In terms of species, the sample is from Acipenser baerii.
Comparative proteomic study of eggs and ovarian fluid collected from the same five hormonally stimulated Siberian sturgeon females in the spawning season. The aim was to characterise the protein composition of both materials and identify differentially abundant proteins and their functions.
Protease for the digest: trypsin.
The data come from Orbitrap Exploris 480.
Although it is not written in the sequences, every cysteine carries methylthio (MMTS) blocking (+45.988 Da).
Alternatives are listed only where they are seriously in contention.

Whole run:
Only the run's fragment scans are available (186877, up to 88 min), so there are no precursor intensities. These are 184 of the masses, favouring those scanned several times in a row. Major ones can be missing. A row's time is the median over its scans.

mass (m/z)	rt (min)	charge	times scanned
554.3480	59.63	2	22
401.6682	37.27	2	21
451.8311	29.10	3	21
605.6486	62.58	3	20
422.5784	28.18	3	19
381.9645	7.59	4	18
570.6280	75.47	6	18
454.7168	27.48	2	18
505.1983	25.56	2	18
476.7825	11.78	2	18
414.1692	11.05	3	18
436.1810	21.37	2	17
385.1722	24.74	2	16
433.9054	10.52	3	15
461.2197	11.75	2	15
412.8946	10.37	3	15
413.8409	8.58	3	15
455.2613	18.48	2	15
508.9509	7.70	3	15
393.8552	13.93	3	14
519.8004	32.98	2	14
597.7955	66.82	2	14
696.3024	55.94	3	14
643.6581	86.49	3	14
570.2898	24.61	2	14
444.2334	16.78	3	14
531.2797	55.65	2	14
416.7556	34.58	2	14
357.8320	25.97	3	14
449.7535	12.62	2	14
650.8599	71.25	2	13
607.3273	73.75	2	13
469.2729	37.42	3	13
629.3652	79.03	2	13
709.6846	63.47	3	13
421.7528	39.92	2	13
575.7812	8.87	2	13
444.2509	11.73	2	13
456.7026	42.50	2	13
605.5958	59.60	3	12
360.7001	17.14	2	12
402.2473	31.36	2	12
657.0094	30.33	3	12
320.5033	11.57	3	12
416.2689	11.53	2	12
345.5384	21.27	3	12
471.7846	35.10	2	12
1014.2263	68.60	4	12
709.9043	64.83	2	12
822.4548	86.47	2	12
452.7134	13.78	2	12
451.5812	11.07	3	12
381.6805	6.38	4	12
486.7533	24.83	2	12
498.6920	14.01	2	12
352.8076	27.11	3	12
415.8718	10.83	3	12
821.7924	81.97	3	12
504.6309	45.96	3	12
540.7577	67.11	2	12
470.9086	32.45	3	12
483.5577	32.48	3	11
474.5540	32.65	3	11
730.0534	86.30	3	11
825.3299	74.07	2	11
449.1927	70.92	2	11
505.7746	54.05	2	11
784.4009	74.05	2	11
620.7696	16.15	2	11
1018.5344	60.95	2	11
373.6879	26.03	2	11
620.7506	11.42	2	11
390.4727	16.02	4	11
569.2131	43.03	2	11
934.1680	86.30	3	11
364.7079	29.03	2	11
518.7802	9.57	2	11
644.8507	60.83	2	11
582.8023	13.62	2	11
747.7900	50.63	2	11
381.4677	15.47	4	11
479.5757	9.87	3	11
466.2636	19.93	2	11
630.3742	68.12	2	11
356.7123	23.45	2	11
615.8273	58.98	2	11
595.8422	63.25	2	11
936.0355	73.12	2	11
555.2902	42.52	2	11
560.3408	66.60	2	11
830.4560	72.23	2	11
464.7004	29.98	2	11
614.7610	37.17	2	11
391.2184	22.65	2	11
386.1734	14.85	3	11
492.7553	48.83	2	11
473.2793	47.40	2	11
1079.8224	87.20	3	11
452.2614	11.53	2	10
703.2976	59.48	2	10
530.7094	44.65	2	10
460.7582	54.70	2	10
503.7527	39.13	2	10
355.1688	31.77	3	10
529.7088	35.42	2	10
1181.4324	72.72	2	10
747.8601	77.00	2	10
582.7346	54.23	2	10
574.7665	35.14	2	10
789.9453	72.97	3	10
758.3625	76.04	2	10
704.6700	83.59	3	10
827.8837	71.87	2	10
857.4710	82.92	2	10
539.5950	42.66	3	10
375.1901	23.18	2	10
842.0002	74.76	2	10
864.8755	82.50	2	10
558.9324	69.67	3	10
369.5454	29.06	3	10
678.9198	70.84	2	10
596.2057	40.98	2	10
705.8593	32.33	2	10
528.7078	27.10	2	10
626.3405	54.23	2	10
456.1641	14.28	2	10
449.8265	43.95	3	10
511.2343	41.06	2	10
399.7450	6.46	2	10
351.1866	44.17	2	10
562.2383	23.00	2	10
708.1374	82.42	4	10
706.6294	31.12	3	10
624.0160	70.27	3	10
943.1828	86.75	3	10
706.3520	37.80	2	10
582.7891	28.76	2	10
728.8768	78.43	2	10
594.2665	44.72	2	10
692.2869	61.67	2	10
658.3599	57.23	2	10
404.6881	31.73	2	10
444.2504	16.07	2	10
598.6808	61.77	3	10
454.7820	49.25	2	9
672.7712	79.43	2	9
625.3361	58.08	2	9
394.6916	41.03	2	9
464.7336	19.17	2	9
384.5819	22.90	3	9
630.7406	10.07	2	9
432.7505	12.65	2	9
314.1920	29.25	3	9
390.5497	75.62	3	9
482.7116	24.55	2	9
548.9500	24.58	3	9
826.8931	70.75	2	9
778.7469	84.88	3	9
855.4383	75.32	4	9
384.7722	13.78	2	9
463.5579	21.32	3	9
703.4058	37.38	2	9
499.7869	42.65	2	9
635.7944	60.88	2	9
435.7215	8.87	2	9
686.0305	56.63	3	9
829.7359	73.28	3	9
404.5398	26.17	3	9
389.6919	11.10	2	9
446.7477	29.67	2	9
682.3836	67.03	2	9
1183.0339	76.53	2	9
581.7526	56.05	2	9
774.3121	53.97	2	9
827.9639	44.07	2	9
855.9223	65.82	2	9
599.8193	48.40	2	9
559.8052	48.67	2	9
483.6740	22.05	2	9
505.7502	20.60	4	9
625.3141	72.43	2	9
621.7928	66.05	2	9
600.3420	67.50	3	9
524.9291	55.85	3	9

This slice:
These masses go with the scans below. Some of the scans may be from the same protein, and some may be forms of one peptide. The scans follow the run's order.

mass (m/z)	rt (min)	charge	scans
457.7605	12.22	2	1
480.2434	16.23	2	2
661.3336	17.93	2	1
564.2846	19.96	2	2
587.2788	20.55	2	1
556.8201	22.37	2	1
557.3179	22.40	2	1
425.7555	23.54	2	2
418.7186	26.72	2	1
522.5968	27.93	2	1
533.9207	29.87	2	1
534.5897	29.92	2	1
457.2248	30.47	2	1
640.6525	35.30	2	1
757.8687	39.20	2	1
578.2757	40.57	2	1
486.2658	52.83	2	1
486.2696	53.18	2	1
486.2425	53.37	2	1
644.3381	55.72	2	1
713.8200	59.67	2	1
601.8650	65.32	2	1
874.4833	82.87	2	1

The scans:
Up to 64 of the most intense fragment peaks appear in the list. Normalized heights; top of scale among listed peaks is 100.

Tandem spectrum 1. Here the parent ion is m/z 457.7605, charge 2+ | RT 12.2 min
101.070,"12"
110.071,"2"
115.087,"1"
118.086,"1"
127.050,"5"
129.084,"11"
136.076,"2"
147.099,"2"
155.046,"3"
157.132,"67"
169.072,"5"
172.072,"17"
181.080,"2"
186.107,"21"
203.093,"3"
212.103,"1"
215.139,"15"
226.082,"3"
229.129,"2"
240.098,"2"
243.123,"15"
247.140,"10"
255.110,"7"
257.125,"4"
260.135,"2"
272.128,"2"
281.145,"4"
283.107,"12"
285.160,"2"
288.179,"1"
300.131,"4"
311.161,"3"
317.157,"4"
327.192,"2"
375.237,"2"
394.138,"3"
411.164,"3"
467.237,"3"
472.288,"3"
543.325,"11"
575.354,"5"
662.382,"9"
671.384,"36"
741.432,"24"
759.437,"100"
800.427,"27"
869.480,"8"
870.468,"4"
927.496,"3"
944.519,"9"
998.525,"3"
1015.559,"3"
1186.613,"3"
Assigned peaks: [(118.09, "y1 +V"), (472.29, "y4 +RPT"), (543.33, "y5 +A"), (671.38, "y6 +Q"), (800.43, "y7 +E"), (327.19, "y6-H2O²⁺"), (215.14, "a2"), (101.07, "immonium Q")]
Call: IEQARPTV at M+1
Reliability: 0.99
Source protein: ATP synthase subunit b (EOD39_17543, A0A444V345, Acipenser ruthenus)

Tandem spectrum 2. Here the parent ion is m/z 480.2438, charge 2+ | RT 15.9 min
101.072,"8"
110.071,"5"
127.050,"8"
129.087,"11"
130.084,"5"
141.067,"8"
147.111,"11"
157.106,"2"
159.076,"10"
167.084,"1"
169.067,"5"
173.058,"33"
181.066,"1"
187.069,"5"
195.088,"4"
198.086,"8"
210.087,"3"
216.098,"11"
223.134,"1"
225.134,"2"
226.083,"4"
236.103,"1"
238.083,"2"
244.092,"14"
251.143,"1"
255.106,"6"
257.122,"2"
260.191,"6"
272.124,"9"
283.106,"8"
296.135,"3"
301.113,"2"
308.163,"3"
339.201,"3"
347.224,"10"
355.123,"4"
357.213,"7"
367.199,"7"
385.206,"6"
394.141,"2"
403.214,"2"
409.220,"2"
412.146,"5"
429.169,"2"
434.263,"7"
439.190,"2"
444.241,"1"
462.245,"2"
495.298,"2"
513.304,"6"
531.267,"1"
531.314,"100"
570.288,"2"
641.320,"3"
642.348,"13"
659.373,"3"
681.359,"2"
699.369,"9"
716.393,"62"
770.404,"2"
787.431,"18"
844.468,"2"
Assigned peaks: [(147.11, "y1 +K"), (531.31, "y5"), (659.37, "y6 +Q"), (716.39, "y7 +G"), (244.09, "b2 +DQ"), (301.11, "b3 +G"), (429.17, "b4 +Q"), (130.08, "y1-NH3"), (513.30, "y5-H2O"), (642.35, "y6-NH3"), (699.37, "y7-NH3"), (226.08, "b2-H2O"), (283.11, "b3-H2O"), (412.15, "b4-NH3"), (216.10, "a2"), (257.12, "internal-GQA"), (385.21, "internal-AVVD"), (101.07, "immonium Q")]
Call: DQGQAVVDK
Reliability: 0.99
Source protein: Sodium-coupled neutral amino acid transporter 3 (EOD39_0788, A0A662Z393, Acipenser ruthenus)

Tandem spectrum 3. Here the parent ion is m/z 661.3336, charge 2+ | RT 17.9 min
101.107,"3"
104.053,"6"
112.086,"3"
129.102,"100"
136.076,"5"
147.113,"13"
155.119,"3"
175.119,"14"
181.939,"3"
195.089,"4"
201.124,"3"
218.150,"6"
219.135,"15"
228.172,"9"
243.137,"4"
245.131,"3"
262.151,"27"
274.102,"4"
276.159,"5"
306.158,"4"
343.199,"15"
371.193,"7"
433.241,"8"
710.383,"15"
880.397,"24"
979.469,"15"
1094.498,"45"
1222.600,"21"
Assigned peaks: [(147.11, "y1 +K"), (218.15, "y2 +A"), (433.24, "y4 +NT"), (880.40, "y8"), (979.47, "y9 +V"), (1094.50, "y10 +D"), (1222.60, "y11 +K"), (228.17, "b2 +VK"), (343.20, "b3 +D"), (129.10, "y1-H2O"), (201.12, "y2-NH3"), (101.11, "immonium K"), (104.05, "immonium M")]
Call: VKDVMNMANTAK
Reliability: 0.99
Source protein: Ubiquinone biosynthesis protein (Coq9, A0AAD8D579, Acipenser oxyrinchus)

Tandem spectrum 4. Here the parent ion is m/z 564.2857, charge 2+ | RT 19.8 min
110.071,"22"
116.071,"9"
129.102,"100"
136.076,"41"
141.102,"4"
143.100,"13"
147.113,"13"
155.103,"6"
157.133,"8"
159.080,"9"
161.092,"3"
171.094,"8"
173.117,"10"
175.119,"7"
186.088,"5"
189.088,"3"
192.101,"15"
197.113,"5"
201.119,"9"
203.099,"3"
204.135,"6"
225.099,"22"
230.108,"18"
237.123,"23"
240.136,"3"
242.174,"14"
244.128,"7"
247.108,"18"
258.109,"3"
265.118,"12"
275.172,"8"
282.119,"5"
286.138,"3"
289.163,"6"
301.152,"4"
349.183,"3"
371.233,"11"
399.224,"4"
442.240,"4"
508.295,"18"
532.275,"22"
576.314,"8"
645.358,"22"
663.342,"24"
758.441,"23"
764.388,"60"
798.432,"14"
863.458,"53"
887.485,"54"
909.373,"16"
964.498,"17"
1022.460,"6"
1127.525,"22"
Assigned peaks: [(175.12, "y1 +R"), (349.18, "y3 +SS"), (576.31, "y5 +NL"), (663.34, "y6 +S"), (764.39, "y7 +T"), (863.46, "y8 +V"), (964.50, "y9 +T"), (265.12, "b2 +YT"), (247.11, "b2-H2O"), (237.12, "a2"), (136.08, "immonium Y")]
Call: YTVTSNLSSR
Reliability: 0.99
Source protein: UPF0160 protein MYG1, mitochondrial (AOXY_G32800, A0AAD8FS62, Acipenser oxyrinchus)

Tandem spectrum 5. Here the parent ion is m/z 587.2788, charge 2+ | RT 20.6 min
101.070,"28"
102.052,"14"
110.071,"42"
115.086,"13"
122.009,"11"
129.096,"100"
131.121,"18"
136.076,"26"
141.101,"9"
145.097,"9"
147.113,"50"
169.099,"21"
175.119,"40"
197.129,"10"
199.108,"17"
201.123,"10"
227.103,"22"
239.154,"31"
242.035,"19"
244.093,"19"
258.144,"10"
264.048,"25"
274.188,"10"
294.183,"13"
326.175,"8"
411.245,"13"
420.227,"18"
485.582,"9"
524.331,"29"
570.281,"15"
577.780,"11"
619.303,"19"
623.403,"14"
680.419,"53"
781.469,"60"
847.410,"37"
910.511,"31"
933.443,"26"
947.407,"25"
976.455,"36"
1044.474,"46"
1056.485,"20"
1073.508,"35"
Assigned peaks: [(175.12, "y1 +R"), (274.19, "y2 +V"), (411.25, "y3 +H"), (524.33, "y4 +I"), (623.40, "y5 +V"), (680.42, "y6 +G"), (781.47, "y7 +T"), (910.51, "y8 +E"), (264.05, "b2 +CN"), (122.01, "a1"), (258.14, "internal-TGV"), (110.07, "immonium H")]
Call: CNETGVIHVR
Reliability: 0.99
Source protein: GDP-mannose 4,6-dehydratase (EOD39_7470, A0A444U6S0, Acipenser ruthenus)

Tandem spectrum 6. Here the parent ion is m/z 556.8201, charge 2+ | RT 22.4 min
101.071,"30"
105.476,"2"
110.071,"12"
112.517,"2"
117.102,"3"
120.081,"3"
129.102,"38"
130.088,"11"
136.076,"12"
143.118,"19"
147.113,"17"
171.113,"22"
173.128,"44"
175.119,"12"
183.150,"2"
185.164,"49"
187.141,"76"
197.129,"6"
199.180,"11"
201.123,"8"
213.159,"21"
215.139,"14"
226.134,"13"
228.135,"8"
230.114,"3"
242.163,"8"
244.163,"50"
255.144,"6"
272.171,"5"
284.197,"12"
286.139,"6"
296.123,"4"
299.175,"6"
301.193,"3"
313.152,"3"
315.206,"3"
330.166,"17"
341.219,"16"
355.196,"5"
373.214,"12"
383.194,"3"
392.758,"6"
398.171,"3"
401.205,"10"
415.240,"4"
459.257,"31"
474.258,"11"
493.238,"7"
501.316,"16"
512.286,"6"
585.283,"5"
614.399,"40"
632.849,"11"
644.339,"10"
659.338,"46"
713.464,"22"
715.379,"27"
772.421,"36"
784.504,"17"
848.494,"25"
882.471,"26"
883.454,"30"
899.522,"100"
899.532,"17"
Assigned peaks: [(147.11, "y1 +K"), (244.16, "y2 +P"), (373.21, "y3 +E"), (474.26, "y4 +T"), (659.34, "y6 +GQ"), (330.17, "y6²⁺"), (772.42, "y7 +L"), (213.16, "b2 +LV"), (341.22, "b3 +Q"), (129.10, "y1-H2O"), (130.09, "y1-NH3"), (355.20, "y3-H2O"), (585.28, "y5-NH3"), (882.47, "y8-H2O"), (883.45, "y8-NH3"), (185.16, "a2"), (101.07, "immonium Q")]
Call: LVQLGQTEPK
Reliability: 0.99
Source protein: Ubiquinone biosynthesis protein (Coq9, A0AAD8D579, Acipenser oxyrinchus)
Looks chimeric with: TIDAVIKTPR [z=2] - y1 175.12, b2 215.14, y2 272.17, b4 401.21, y4 501.32, y5 614.40, y6 713.46, y7 784.50, y8 899.53

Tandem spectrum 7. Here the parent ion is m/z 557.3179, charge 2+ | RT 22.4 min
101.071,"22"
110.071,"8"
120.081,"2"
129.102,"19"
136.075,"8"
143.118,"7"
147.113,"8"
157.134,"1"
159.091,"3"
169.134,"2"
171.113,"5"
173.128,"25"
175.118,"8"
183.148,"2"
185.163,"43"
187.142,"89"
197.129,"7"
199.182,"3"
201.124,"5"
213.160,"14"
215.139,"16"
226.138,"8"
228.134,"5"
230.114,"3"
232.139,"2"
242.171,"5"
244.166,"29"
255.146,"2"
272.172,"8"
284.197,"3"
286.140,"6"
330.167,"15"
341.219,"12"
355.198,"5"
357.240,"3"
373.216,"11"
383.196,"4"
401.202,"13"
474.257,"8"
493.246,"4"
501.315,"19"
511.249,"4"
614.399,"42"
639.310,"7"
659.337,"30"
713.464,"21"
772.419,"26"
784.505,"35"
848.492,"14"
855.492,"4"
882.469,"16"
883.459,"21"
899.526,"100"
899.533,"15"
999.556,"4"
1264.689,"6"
Assigned peaks: [(147.11, "y1 +K"), (244.17, "y2 +P"), (474.26, "y4 +TE"), (659.34, "y6 +GQ"), (772.42, "y7 +L"), (999.56, "y9 +VQ"), (213.16, "b2 +LV"), (341.22, "b3 +Q"), (129.10, "y1-H2O"), (355.20, "y3-H2O"), (882.47, "y8-H2O"), (883.46, "y8-NH3"), (185.16, "a2"), (101.07, "immonium Q")]
Call: LVQLGQTEPK at M+1
Reliability: 0.99
Source protein: Ubiquinone biosynthesis protein (Coq9, A0AAD8D579, Acipenser oxyrinchus)

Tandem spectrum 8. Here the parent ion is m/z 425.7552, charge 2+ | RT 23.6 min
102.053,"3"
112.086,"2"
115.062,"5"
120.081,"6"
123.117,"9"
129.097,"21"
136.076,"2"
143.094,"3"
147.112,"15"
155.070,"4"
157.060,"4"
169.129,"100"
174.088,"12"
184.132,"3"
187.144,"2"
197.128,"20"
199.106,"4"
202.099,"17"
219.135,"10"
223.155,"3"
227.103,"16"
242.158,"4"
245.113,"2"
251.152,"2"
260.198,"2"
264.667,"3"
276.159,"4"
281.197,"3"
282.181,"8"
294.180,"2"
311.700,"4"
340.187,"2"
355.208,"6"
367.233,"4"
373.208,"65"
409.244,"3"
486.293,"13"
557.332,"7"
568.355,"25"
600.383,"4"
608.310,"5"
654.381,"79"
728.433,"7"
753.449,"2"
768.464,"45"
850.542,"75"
Assigned peaks: [(147.11, "y1 +K"), (373.21, "y3 +PE"), (486.29, "y4 +L"), (557.33, "y5 +A"), (654.38, "y6 +P"), (753.45, "y7 +V"), (197.13, "b2 +PV"), (294.18, "b3 +P"), (282.18, "internal-PAL"), (340.19, "internal-LPE"), (102.05, "immonium E")]
Call: PVPALPEK
Reliability: 0.99
Source protein: ATP synthase subunit b (EOD39_17543, A0A444V345, Acipenser ruthenus)

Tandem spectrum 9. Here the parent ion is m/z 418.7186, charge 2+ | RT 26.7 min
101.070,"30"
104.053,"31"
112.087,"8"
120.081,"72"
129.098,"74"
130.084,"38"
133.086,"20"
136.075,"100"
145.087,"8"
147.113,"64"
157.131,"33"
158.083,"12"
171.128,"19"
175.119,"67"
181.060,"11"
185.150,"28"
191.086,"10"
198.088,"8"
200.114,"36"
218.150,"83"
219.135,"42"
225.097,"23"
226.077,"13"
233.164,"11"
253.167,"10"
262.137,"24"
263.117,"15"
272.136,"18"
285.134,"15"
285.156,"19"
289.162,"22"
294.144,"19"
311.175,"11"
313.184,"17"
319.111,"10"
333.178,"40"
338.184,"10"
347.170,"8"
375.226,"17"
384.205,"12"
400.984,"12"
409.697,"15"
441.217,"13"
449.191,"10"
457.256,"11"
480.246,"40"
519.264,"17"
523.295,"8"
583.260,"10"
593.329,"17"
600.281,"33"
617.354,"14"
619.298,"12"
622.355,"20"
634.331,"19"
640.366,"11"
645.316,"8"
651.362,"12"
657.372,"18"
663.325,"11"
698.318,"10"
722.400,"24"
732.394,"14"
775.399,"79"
Assigned peaks: [(147.11, "y1 +K"), (218.15, "y2 +A"), (333.18, "y3 +D"), (480.25, "y4 +F"), (593.33, "y5 +L"), (225.10, "b2-H2O"), (338.18, "b3-H2O"), (600.28, "b5-H2O"), (101.07, "a1"), (120.08, "immonium F")]
Call: QNLFDAK at M+1
Reliability: 0.99
Source protein: ATP synthase subunit b (EOD39_17543, A0A444V345, Acipenser ruthenus)

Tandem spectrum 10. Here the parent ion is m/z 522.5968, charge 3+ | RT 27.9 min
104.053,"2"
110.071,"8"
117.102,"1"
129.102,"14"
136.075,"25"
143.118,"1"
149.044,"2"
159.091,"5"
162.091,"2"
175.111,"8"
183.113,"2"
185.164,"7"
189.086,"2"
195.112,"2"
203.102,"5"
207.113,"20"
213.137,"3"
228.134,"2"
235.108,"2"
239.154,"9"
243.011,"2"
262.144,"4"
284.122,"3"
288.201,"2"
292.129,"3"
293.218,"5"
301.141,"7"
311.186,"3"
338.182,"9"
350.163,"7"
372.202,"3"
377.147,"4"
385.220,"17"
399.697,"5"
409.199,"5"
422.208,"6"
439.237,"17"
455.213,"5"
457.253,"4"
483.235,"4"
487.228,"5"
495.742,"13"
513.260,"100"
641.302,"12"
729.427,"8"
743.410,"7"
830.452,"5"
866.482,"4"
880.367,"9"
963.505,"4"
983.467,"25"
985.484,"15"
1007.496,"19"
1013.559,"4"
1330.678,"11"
Assigned peaks: [(729.43, "y6"), (866.48, "y7 +H"), (1013.56, "y8 +F"), (1330.68, "y11 +SET"), (235.11, "b2 +SF"), (129.10, "y1-H2O"), (207.11, "a2"), (110.07, "immonium H")]
Call: SFSETFHSLRPEK at M+1
Reliability: 0.70
Other possibilities: another sequence or form (0.30)
Source protein: UPF0160 protein MYG1, mitochondrial (AOXY_G32800, A0AAD8FS62, Acipenser oxyrinchus), if the peptide is right

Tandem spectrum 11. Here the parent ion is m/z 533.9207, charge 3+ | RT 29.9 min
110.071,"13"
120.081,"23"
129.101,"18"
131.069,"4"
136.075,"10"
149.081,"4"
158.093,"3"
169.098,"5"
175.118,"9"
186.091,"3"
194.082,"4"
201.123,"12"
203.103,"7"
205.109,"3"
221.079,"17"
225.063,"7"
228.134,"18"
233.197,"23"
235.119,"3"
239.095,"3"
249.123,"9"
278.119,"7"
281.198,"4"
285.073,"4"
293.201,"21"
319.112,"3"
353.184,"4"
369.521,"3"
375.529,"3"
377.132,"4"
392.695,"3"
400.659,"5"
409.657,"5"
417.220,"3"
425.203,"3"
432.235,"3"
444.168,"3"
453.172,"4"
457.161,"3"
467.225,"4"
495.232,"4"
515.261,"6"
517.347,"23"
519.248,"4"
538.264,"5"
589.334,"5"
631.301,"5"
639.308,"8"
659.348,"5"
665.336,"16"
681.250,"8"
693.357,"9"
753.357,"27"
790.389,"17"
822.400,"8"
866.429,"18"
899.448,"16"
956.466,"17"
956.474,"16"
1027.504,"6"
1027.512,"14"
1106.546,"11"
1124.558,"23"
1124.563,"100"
Assigned peaks: [(175.12, "y1 +R"), (417.22, "y3 +QN"), (665.34, "y5 +TF"), (899.45, "y7 +PH"), (956.47, "y8 +G"), (1027.50, "y9 +A"), (1124.56, "y10 +P"), (228.13, "b2 +VQ"), (377.13, "b3 +C"), (158.09, "y1-NH3"), (392.70, "y6-H2O²⁺"), (1106.55, "y10-H2O"), (110.07, "immonium H"), (120.08, "immonium F")]
Call: VQCVPAGPHTFQNR
Reliability: 0.99
Source protein: UPF0160 protein MYG1, mitochondrial (AOXY_G32800, A0AAD8FS62, Acipenser oxyrinchus)

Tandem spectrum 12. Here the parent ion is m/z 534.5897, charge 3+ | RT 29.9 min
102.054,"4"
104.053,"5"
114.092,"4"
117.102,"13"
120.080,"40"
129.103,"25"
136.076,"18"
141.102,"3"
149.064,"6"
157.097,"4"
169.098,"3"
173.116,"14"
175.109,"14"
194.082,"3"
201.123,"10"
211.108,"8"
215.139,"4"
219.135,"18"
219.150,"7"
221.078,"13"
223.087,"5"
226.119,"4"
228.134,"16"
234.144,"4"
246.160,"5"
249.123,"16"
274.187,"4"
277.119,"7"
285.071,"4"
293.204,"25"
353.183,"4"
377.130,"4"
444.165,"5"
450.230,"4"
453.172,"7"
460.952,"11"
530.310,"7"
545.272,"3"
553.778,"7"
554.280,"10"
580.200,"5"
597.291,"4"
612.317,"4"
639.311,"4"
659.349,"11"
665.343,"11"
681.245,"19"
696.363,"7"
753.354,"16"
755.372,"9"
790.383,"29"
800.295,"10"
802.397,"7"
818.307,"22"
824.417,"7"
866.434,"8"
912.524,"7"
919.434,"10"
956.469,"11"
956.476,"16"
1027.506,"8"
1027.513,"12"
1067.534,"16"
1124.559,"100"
Assigned peaks: [(665.34, "y5"), (802.40, "y6 +H"), (450.23, "y7²⁺ +P"), (956.47, "y8 +G"), (1027.51, "y9 +A"), (1124.56, "y10 +P"), (612.32, "y11²⁺ +V"), (228.13, "b2 +VQ"), (377.13, "b3 +C"), (553.78, "y10-H2O²⁺"), (211.11, "b2-NH3"), (226.12, "internal-PAG"), (120.08, "immonium F"), (554.28, "y10-H2O²⁺ 13C")]
Call: VQCVPAGPHTFQNR at M+2
Reliability: 0.99
Source protein: UPF0160 protein MYG1, mitochondrial (AOXY_G32800, A0AAD8FS62, Acipenser oxyrinchus)

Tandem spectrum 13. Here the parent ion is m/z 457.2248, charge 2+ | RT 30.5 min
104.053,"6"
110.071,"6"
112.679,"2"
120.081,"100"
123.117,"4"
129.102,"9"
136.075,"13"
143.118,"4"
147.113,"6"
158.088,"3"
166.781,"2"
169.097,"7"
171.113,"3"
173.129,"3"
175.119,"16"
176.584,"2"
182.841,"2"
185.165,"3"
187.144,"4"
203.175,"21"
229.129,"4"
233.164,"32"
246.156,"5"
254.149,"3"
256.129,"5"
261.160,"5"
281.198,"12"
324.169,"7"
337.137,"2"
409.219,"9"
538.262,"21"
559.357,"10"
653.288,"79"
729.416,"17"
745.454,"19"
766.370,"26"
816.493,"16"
Assigned peaks: [(175.12, "y1 +R"), (246.16, "y2 +A"), (409.22, "y3 +Y"), (538.26, "y4 +E"), (653.29, "y5 +D"), (766.37, "y6 +L"), (261.16, "b2 +FL"), (229.13, "y2-NH3"), (233.16, "a2"), (120.08, "immonium F"), (136.08, "immonium Y")]
Call: FLDEYAR
Reliability: 0.99
Source protein: Glucosylceramidase (GBA, A0AAD8CPL9, Acipenser oxyrinchus)

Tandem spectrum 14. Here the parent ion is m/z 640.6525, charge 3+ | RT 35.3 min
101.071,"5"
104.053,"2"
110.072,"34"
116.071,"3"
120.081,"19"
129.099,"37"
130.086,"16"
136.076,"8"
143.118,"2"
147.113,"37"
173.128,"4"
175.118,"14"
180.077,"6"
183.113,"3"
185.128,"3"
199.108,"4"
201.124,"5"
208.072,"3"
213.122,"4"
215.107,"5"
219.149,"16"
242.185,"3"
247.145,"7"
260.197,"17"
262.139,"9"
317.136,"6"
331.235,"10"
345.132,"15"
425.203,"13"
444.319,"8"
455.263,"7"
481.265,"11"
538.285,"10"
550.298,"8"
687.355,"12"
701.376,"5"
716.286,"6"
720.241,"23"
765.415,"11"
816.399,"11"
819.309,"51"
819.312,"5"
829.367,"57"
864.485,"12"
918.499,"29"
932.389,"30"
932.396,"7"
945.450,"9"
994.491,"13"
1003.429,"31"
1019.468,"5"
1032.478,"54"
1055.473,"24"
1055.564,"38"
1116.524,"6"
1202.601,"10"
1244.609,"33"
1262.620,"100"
Assigned peaks: [(147.11, "y1 +K"), (262.14, "y2 +D"), (425.20, "y3 +Y"), (538.29, "y4 +L"), (765.42, "y6 +QV"), (864.49, "y7 +V"), (1262.62, "y11"), (829.37, "b7"), (1055.47, "b9 +PE"), (130.09, "y1-NH3"), (1244.61, "y11-H2O"), (101.07, "immonium Q"), (136.08, "immonium Y")]
Call: LEREEGDPEVQVLYDK at M+1
Reliability: 0.99
Source protein: UPF0160 protein MYG1, mitochondrial (AOXY_G32800, A0AAD8FS62, Acipenser oxyrinchus)

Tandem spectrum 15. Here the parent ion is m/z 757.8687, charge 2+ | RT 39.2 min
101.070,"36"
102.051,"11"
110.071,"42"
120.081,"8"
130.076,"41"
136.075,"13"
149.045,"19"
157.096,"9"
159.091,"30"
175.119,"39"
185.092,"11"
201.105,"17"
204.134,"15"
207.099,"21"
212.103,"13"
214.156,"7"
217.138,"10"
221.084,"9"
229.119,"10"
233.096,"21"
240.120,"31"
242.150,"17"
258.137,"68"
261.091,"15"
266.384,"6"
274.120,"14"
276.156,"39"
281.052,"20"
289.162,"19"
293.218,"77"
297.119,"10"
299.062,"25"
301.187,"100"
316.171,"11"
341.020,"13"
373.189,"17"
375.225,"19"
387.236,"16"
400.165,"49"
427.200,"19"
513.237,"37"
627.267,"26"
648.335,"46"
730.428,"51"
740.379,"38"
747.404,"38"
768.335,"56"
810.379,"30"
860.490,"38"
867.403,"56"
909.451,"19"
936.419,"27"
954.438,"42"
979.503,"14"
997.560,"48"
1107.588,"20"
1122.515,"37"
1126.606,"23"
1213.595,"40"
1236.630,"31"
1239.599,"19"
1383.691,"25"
Assigned peaks: [(276.16, "y2 +EK"), (375.23, "y3 +V"), (648.34, "y5 +SW"), (747.40, "y6 +V"), (860.49, "y7 +L"), (997.56, "y8 +H"), (1126.61, "y9 +E"), (1383.69, "y11 +EQ"), (261.09, "b2 +ME"), (768.34, "b6"), (867.40, "b7 +V"), (954.44, "b8 +S"), (1239.60, "b10 +WV"), (1236.63, "y10-H2O"), (936.42, "b8-H2O"), (1122.52, "b9-H2O"), (233.10, "a2"), (373.19, "internal-VSW"), (101.07, "immonium Q"), (110.07, "immonium H"), (159.09, "immonium W")]
Call: MEQEHLVSWVEK
Reliability: 0.99
Source protein: ATP synthase subunit b (EOD39_17543, A0A444V345, Acipenser ruthenus)

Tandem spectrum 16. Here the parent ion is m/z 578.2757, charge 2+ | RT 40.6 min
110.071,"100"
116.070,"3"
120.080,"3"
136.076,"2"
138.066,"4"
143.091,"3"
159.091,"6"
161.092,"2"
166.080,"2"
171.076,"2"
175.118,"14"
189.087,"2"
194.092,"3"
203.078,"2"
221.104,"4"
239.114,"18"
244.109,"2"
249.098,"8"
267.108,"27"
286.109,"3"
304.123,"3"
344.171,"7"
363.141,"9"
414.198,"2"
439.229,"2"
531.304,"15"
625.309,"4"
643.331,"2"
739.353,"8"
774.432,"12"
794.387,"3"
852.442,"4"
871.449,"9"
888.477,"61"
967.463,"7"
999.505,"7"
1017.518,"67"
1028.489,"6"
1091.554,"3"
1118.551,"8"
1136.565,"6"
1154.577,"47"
Assigned peaks: [(175.12, "y1 +R"), (439.23, "y3 +YT"), (625.31, "y4 +W"), (739.35, "y5 +N"), (852.44, "y6 +L"), (967.46, "y7 +D"), (189.09, "b2 +ST"), (171.08, "b2-H2O"), (161.09, "a2"), (136.08, "immonium Y"), (159.09, "immonium W")]
Call: STDLNWYTR
Reliability: 0.90
Source protein: Ubiquinone biosynthesis protein (Coq9, A0AAD8D579, Acipenser oxyrinchus)

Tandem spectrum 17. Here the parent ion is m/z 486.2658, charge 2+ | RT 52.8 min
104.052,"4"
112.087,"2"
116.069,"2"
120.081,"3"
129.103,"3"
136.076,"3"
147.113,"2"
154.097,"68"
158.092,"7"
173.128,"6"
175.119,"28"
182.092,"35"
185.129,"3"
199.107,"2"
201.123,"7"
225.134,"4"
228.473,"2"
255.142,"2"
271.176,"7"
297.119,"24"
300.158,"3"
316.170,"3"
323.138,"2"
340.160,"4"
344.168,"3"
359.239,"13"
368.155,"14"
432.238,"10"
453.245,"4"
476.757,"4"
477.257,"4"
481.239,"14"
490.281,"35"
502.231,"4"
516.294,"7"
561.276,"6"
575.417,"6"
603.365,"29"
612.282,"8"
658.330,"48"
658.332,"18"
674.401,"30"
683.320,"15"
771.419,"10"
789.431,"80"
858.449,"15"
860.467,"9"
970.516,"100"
Assigned peaks: [(175.12, "y1 +R"), (432.24, "y3 +AW"), (561.28, "y4 +E"), (658.33, "y5 +P"), (771.42, "y6 +L"), (858.45, "y7 +S"), (201.12, "b2 +LS"), (158.09, "y1-NH3"), (344.17, "y2-NH3"), (173.13, "a2"), (477.26, "precursor-H2O²⁺"), (112.09, "immonium R-NH3")]
Call: LSLPEAWR
Reliability: 0.90
Source protein: UPF0160 protein MYG1, mitochondrial (AOXY_G32800, A0AAD8FS62, Acipenser oxyrinchus)

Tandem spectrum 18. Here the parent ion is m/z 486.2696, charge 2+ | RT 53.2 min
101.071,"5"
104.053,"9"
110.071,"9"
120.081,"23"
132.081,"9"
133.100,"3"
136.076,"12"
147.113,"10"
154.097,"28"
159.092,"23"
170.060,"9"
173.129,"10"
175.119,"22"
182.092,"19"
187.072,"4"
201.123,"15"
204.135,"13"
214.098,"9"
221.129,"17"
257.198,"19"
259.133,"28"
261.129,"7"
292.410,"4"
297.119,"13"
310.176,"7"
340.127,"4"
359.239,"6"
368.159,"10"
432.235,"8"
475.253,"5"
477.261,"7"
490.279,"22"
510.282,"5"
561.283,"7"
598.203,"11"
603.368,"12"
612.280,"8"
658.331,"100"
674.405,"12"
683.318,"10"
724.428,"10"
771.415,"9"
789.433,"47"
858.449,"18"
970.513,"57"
The same precursor as scan 17 and at about the same time. Recurring here: that scan's b2, y1, y3, y4, y5, y6 and y7.
Assigned peaks: [(175.12, "y1 +R"), (432.24, "y3 +AW"), (561.28, "y4 +E"), (658.33, "y5 +P"), (771.42, "y6 +L"), (858.45, "y7 +S"), (201.12, "b2 +LS"), (173.13, "a2"), (477.26, "precursor-H2O²⁺"), (159.09, "immonium W")]
Call: LSLPEAWR
Reliability: 0.99
Source protein: UPF0160 protein MYG1, mitochondrial (AOXY_G32800, A0AAD8FS62, Acipenser oxyrinchus)

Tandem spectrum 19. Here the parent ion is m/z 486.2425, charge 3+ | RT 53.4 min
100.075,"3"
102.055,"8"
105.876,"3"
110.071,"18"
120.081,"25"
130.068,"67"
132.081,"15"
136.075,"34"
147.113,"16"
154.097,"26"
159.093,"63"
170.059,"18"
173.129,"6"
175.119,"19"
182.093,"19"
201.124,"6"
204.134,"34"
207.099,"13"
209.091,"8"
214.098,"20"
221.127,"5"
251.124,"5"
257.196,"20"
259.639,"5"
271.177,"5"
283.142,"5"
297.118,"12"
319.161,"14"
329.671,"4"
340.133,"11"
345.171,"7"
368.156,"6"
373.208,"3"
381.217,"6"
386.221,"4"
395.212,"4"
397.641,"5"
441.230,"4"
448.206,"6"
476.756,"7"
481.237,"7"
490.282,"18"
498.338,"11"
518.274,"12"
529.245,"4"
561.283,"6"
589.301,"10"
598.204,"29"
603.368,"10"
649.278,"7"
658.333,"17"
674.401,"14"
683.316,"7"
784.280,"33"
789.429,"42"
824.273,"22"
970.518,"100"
Assigned peaks: [(147.11, "y1 +K"), (381.22, "y3 +FS"), (518.27, "y4 +H"), (259.64, "y4²⁺"), (589.30, "y5 +A"), (789.43, "y7 +SL"), (395.21, "y7²⁺"), (476.76, "y8²⁺ +Y"), (251.12, "y4-NH3²⁺"), (209.09, "b2-NH3"), (340.13, "b3-NH3"), (649.28, "b5-H2O"), (529.25, "b9-H2O²⁺"), (110.07, "immonium H"), (120.08, "immonium F"), (136.08, "immonium Y")]
Call: QPMFYSLAHFSK at M+1
Reliability: 0.99
Source protein: Glucosylceramidase (GBA, A0AAD8CPL9, Acipenser oxyrinchus)

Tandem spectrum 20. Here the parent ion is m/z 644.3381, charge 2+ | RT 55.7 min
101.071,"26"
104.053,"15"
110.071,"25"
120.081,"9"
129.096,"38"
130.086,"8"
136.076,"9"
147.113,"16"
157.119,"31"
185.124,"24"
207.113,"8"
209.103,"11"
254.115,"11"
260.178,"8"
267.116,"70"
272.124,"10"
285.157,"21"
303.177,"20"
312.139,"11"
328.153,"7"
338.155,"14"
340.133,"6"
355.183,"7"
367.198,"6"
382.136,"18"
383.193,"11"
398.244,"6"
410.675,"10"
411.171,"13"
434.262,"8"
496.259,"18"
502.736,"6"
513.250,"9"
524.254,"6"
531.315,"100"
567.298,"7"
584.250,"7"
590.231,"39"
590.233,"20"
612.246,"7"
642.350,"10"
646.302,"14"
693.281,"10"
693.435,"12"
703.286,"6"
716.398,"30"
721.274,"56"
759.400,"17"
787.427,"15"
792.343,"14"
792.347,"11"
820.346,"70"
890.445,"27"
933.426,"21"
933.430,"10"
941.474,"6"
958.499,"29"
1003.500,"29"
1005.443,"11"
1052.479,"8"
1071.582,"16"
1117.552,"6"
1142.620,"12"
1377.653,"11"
Assigned peaks: [(303.18, "y2 +QR"), (759.40, "y6"), (890.45, "y7 +M"), (285.16, "b3 +GVQ"), (398.24, "b4 +L"), (101.07, "immonium Q"), (104.05, "immonium M")]
Call: GVQLMILDDQR
Reliability: 0.40
Other possibilities: another sequence or form (0.60)
Source protein: Glucosylceramidase (GBA, A0AAD8CPL9, Acipenser oxyrinchus), if the peptide is right

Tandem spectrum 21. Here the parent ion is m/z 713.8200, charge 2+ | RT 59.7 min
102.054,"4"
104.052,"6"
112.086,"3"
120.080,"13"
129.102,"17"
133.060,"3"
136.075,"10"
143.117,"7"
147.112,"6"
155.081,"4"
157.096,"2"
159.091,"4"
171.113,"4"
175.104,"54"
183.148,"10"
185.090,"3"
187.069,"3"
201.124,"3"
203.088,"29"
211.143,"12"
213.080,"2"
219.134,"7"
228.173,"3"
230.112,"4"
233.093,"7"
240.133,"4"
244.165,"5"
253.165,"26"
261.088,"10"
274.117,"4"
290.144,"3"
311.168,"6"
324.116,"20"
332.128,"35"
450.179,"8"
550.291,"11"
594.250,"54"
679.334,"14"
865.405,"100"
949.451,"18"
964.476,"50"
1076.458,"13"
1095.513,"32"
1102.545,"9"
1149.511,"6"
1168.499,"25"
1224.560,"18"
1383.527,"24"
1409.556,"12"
Assigned peaks: [(290.14, "y2 +DR"), (550.29, "y4 +FL"), (679.33, "y5 +E"), (865.41, "y7 +GE"), (964.48, "y8 +V"), (1095.51, "y9 +M"), (1224.56, "y10 +E"), (203.09, "b2 +AM"), (332.13, "b3 +E"), (129.10, "internal-VG-CO"), (157.10, "internal-VG"), (233.09, "internal-ME-CO"), (261.09, "internal-ME"), (102.05, "immonium E"), (104.05, "immonium M"), (112.09, "immonium R-NH3"), (120.08, "immonium F")]
Call: AMEMVGEEFLDR
Reliability: 0.99
Source protein: UPF0160 protein MYG1, mitochondrial (AOXY_G32800, A0AAD8FS62, Acipenser oxyrinchus)

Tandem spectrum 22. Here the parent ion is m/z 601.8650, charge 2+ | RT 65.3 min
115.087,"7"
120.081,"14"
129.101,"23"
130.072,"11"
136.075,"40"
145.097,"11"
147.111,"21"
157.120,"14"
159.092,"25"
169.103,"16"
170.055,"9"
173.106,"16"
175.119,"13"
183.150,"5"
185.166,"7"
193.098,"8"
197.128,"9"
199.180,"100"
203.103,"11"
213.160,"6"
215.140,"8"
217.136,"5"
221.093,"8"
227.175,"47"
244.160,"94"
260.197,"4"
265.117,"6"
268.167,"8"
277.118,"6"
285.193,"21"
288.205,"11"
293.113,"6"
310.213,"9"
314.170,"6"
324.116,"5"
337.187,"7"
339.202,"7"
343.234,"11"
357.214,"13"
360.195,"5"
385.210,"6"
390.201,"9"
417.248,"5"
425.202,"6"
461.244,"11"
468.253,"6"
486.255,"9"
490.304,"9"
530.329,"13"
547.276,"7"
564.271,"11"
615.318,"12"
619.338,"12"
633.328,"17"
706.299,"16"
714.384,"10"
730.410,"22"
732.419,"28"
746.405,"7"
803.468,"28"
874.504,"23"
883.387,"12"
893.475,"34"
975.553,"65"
Assigned peaks: [(147.11, "y1 +K"), (343.23, "y3 +VP"), (490.30, "y4 +F"), (619.34, "y5 +E"), (732.42, "y6 +L"), (803.47, "y7 +A"), (874.50, "y8 +A"), (975.55, "y9 +T"), (227.18, "b2 +IL"), (129.10, "y1-H2O"), (310.21, "b3-H2O"), (199.18, "a2"), (314.17, "internal-ALE"), (357.21, "internal-LTAA"), (385.21, "internal-AALE"), (390.20, "internal-LEF"), (120.08, "immonium F")]
Call: ILTAALEFVPK at M+1
Reliability: 0.99
Source protein: Ubiquinone biosynthesis protein (Coq9, A0AAD8D579, Acipenser oxyrinchus)

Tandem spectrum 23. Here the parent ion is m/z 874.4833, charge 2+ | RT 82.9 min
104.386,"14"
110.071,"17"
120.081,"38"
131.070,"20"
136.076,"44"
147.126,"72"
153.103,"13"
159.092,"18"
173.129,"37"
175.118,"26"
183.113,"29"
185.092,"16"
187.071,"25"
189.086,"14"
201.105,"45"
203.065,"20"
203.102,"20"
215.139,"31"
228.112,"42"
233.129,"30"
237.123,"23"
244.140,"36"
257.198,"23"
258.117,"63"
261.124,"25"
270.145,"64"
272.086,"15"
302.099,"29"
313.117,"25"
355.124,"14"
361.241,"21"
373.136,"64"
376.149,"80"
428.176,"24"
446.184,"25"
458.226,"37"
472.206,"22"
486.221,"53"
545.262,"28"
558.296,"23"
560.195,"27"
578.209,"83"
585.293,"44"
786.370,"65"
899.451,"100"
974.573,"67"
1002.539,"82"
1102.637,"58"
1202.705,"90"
Assigned peaks: [(361.24, "y3 +TLK"), (974.57, "y10"), (1102.64, "y11 +Q"), (189.09, "b2 +ST"), (446.18, "b5 +GEA"), (545.26, "b6 +V"), (428.18, "b5-H2O")]
Call: STGEAVVQGIMGAAITLK at M+2
Reliability: 0.80
Other possibilities: another sequence or form (0.20)
Source protein: Ubiquinone biosynthesis protein (Coq9, A0AAD8D579, Acipenser oxyrinchus), if the peptide is right

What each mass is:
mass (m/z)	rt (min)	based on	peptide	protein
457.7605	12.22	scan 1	IEQARPTV at M+1	ATP synthase subunit b (A0A444V345)
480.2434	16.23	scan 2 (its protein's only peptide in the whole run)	DQGQAVVDK	Sodium-coupled neutral amino acid transporter 3 (A0A662Z393) (rests on one peptide)
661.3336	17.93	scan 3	VKDVMNMANTAK	Coq9
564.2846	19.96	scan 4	YTVTSNLSSR	UPF0160 protein MYG1, mitochondrial (A0AAD8FS62)
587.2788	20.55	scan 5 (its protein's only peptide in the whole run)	CNETGVIHVR	GDP-mannose 4,6-dehydratase (A0A444U6S0) (rests on one peptide)
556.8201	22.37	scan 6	LVQLGQTEPK	Coq9
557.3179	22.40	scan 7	LVQLGQTEPK at M+1	Coq9
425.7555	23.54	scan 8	PVPALPEK	ATP synthase subunit b (A0A444V345)
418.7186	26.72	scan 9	QNLFDAK at M+1	ATP synthase subunit b (A0A444V345)
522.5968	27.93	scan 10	SFSETFHSLRPEK at M+1 (uncertain)	UPF0160 protein MYG1, mitochondrial (A0AAD8FS62), if the peptide is right
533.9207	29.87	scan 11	VQCVPAGPHTFQNR	UPF0160 protein MYG1, mitochondrial (A0AAD8FS62)
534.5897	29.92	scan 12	VQCVPAGPHTFQNR at M+2	UPF0160 protein MYG1, mitochondrial (A0AAD8FS62)
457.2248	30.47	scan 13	FLDEYAR	GBA
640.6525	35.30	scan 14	LEREEGDPEVQVLYDK at M+1	UPF0160 protein MYG1, mitochondrial (A0AAD8FS62)
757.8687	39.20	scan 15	MEQEHLVSWVEK	ATP synthase subunit b (A0A444V345)
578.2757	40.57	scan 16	STDLNWYTR	Coq9
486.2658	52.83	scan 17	LSLPEAWR	UPF0160 protein MYG1, mitochondrial (A0AAD8FS62)
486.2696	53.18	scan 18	LSLPEAWR	UPF0160 protein MYG1, mitochondrial (A0AAD8FS62)
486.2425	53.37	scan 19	QPMFYSLAHFSK at M+1	GBA
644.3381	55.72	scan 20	GVQLMILDDQR (only a guess)	GBA, if the peptide is right
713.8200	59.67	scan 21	AMEMVGEEFLDR	UPF0160 protein MYG1, mitochondrial (A0AAD8FS62)
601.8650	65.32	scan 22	ILTAALEFVPK at M+1	Coq9
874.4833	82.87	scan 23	STGEAVVQGIMGAAITLK at M+2 (uncertain)	Coq9, if the peptide is right

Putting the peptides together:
- Scans 1, 8, 9 and 15: 4 peptides of ATP synthase subunit b (EOD39_17543, A0A444V345, Acipenser ruthenus). These scans cover residues 22-29, 143-149, 189-200 and 228-235 of its 235 residues.
- Scans 3, 6, 7, 16 and 22: 4 peptides of Ubiquinone biosynthesis protein (Coq9, A0AAD8D579, Acipenser oxyrinchus). These scans cover residues 98-108, 162-171, 230-238 and 272-283 of its 313 residues. Scan 23 may belong here too.
- Scans 4, 11, 12, 14, 17, 18 and 21: 5 peptides of UPF0160 protein MYG1, mitochondrial (AOXY_G32800, A0AAD8FS62, Acipenser oxyrinchus). These scans cover residues 172-187, 212-221, 243-254 and 326-347 of its 400 residues. Scan 10 may belong here too.
- Scans 13 and 19: 2 peptides of Glucosylceramidase (GBA, A0AAD8CPL9, Acipenser oxyrinchus). These scans cover residues 235-241 and 433-444 of its 516 residues. Scan 20 may belong here too.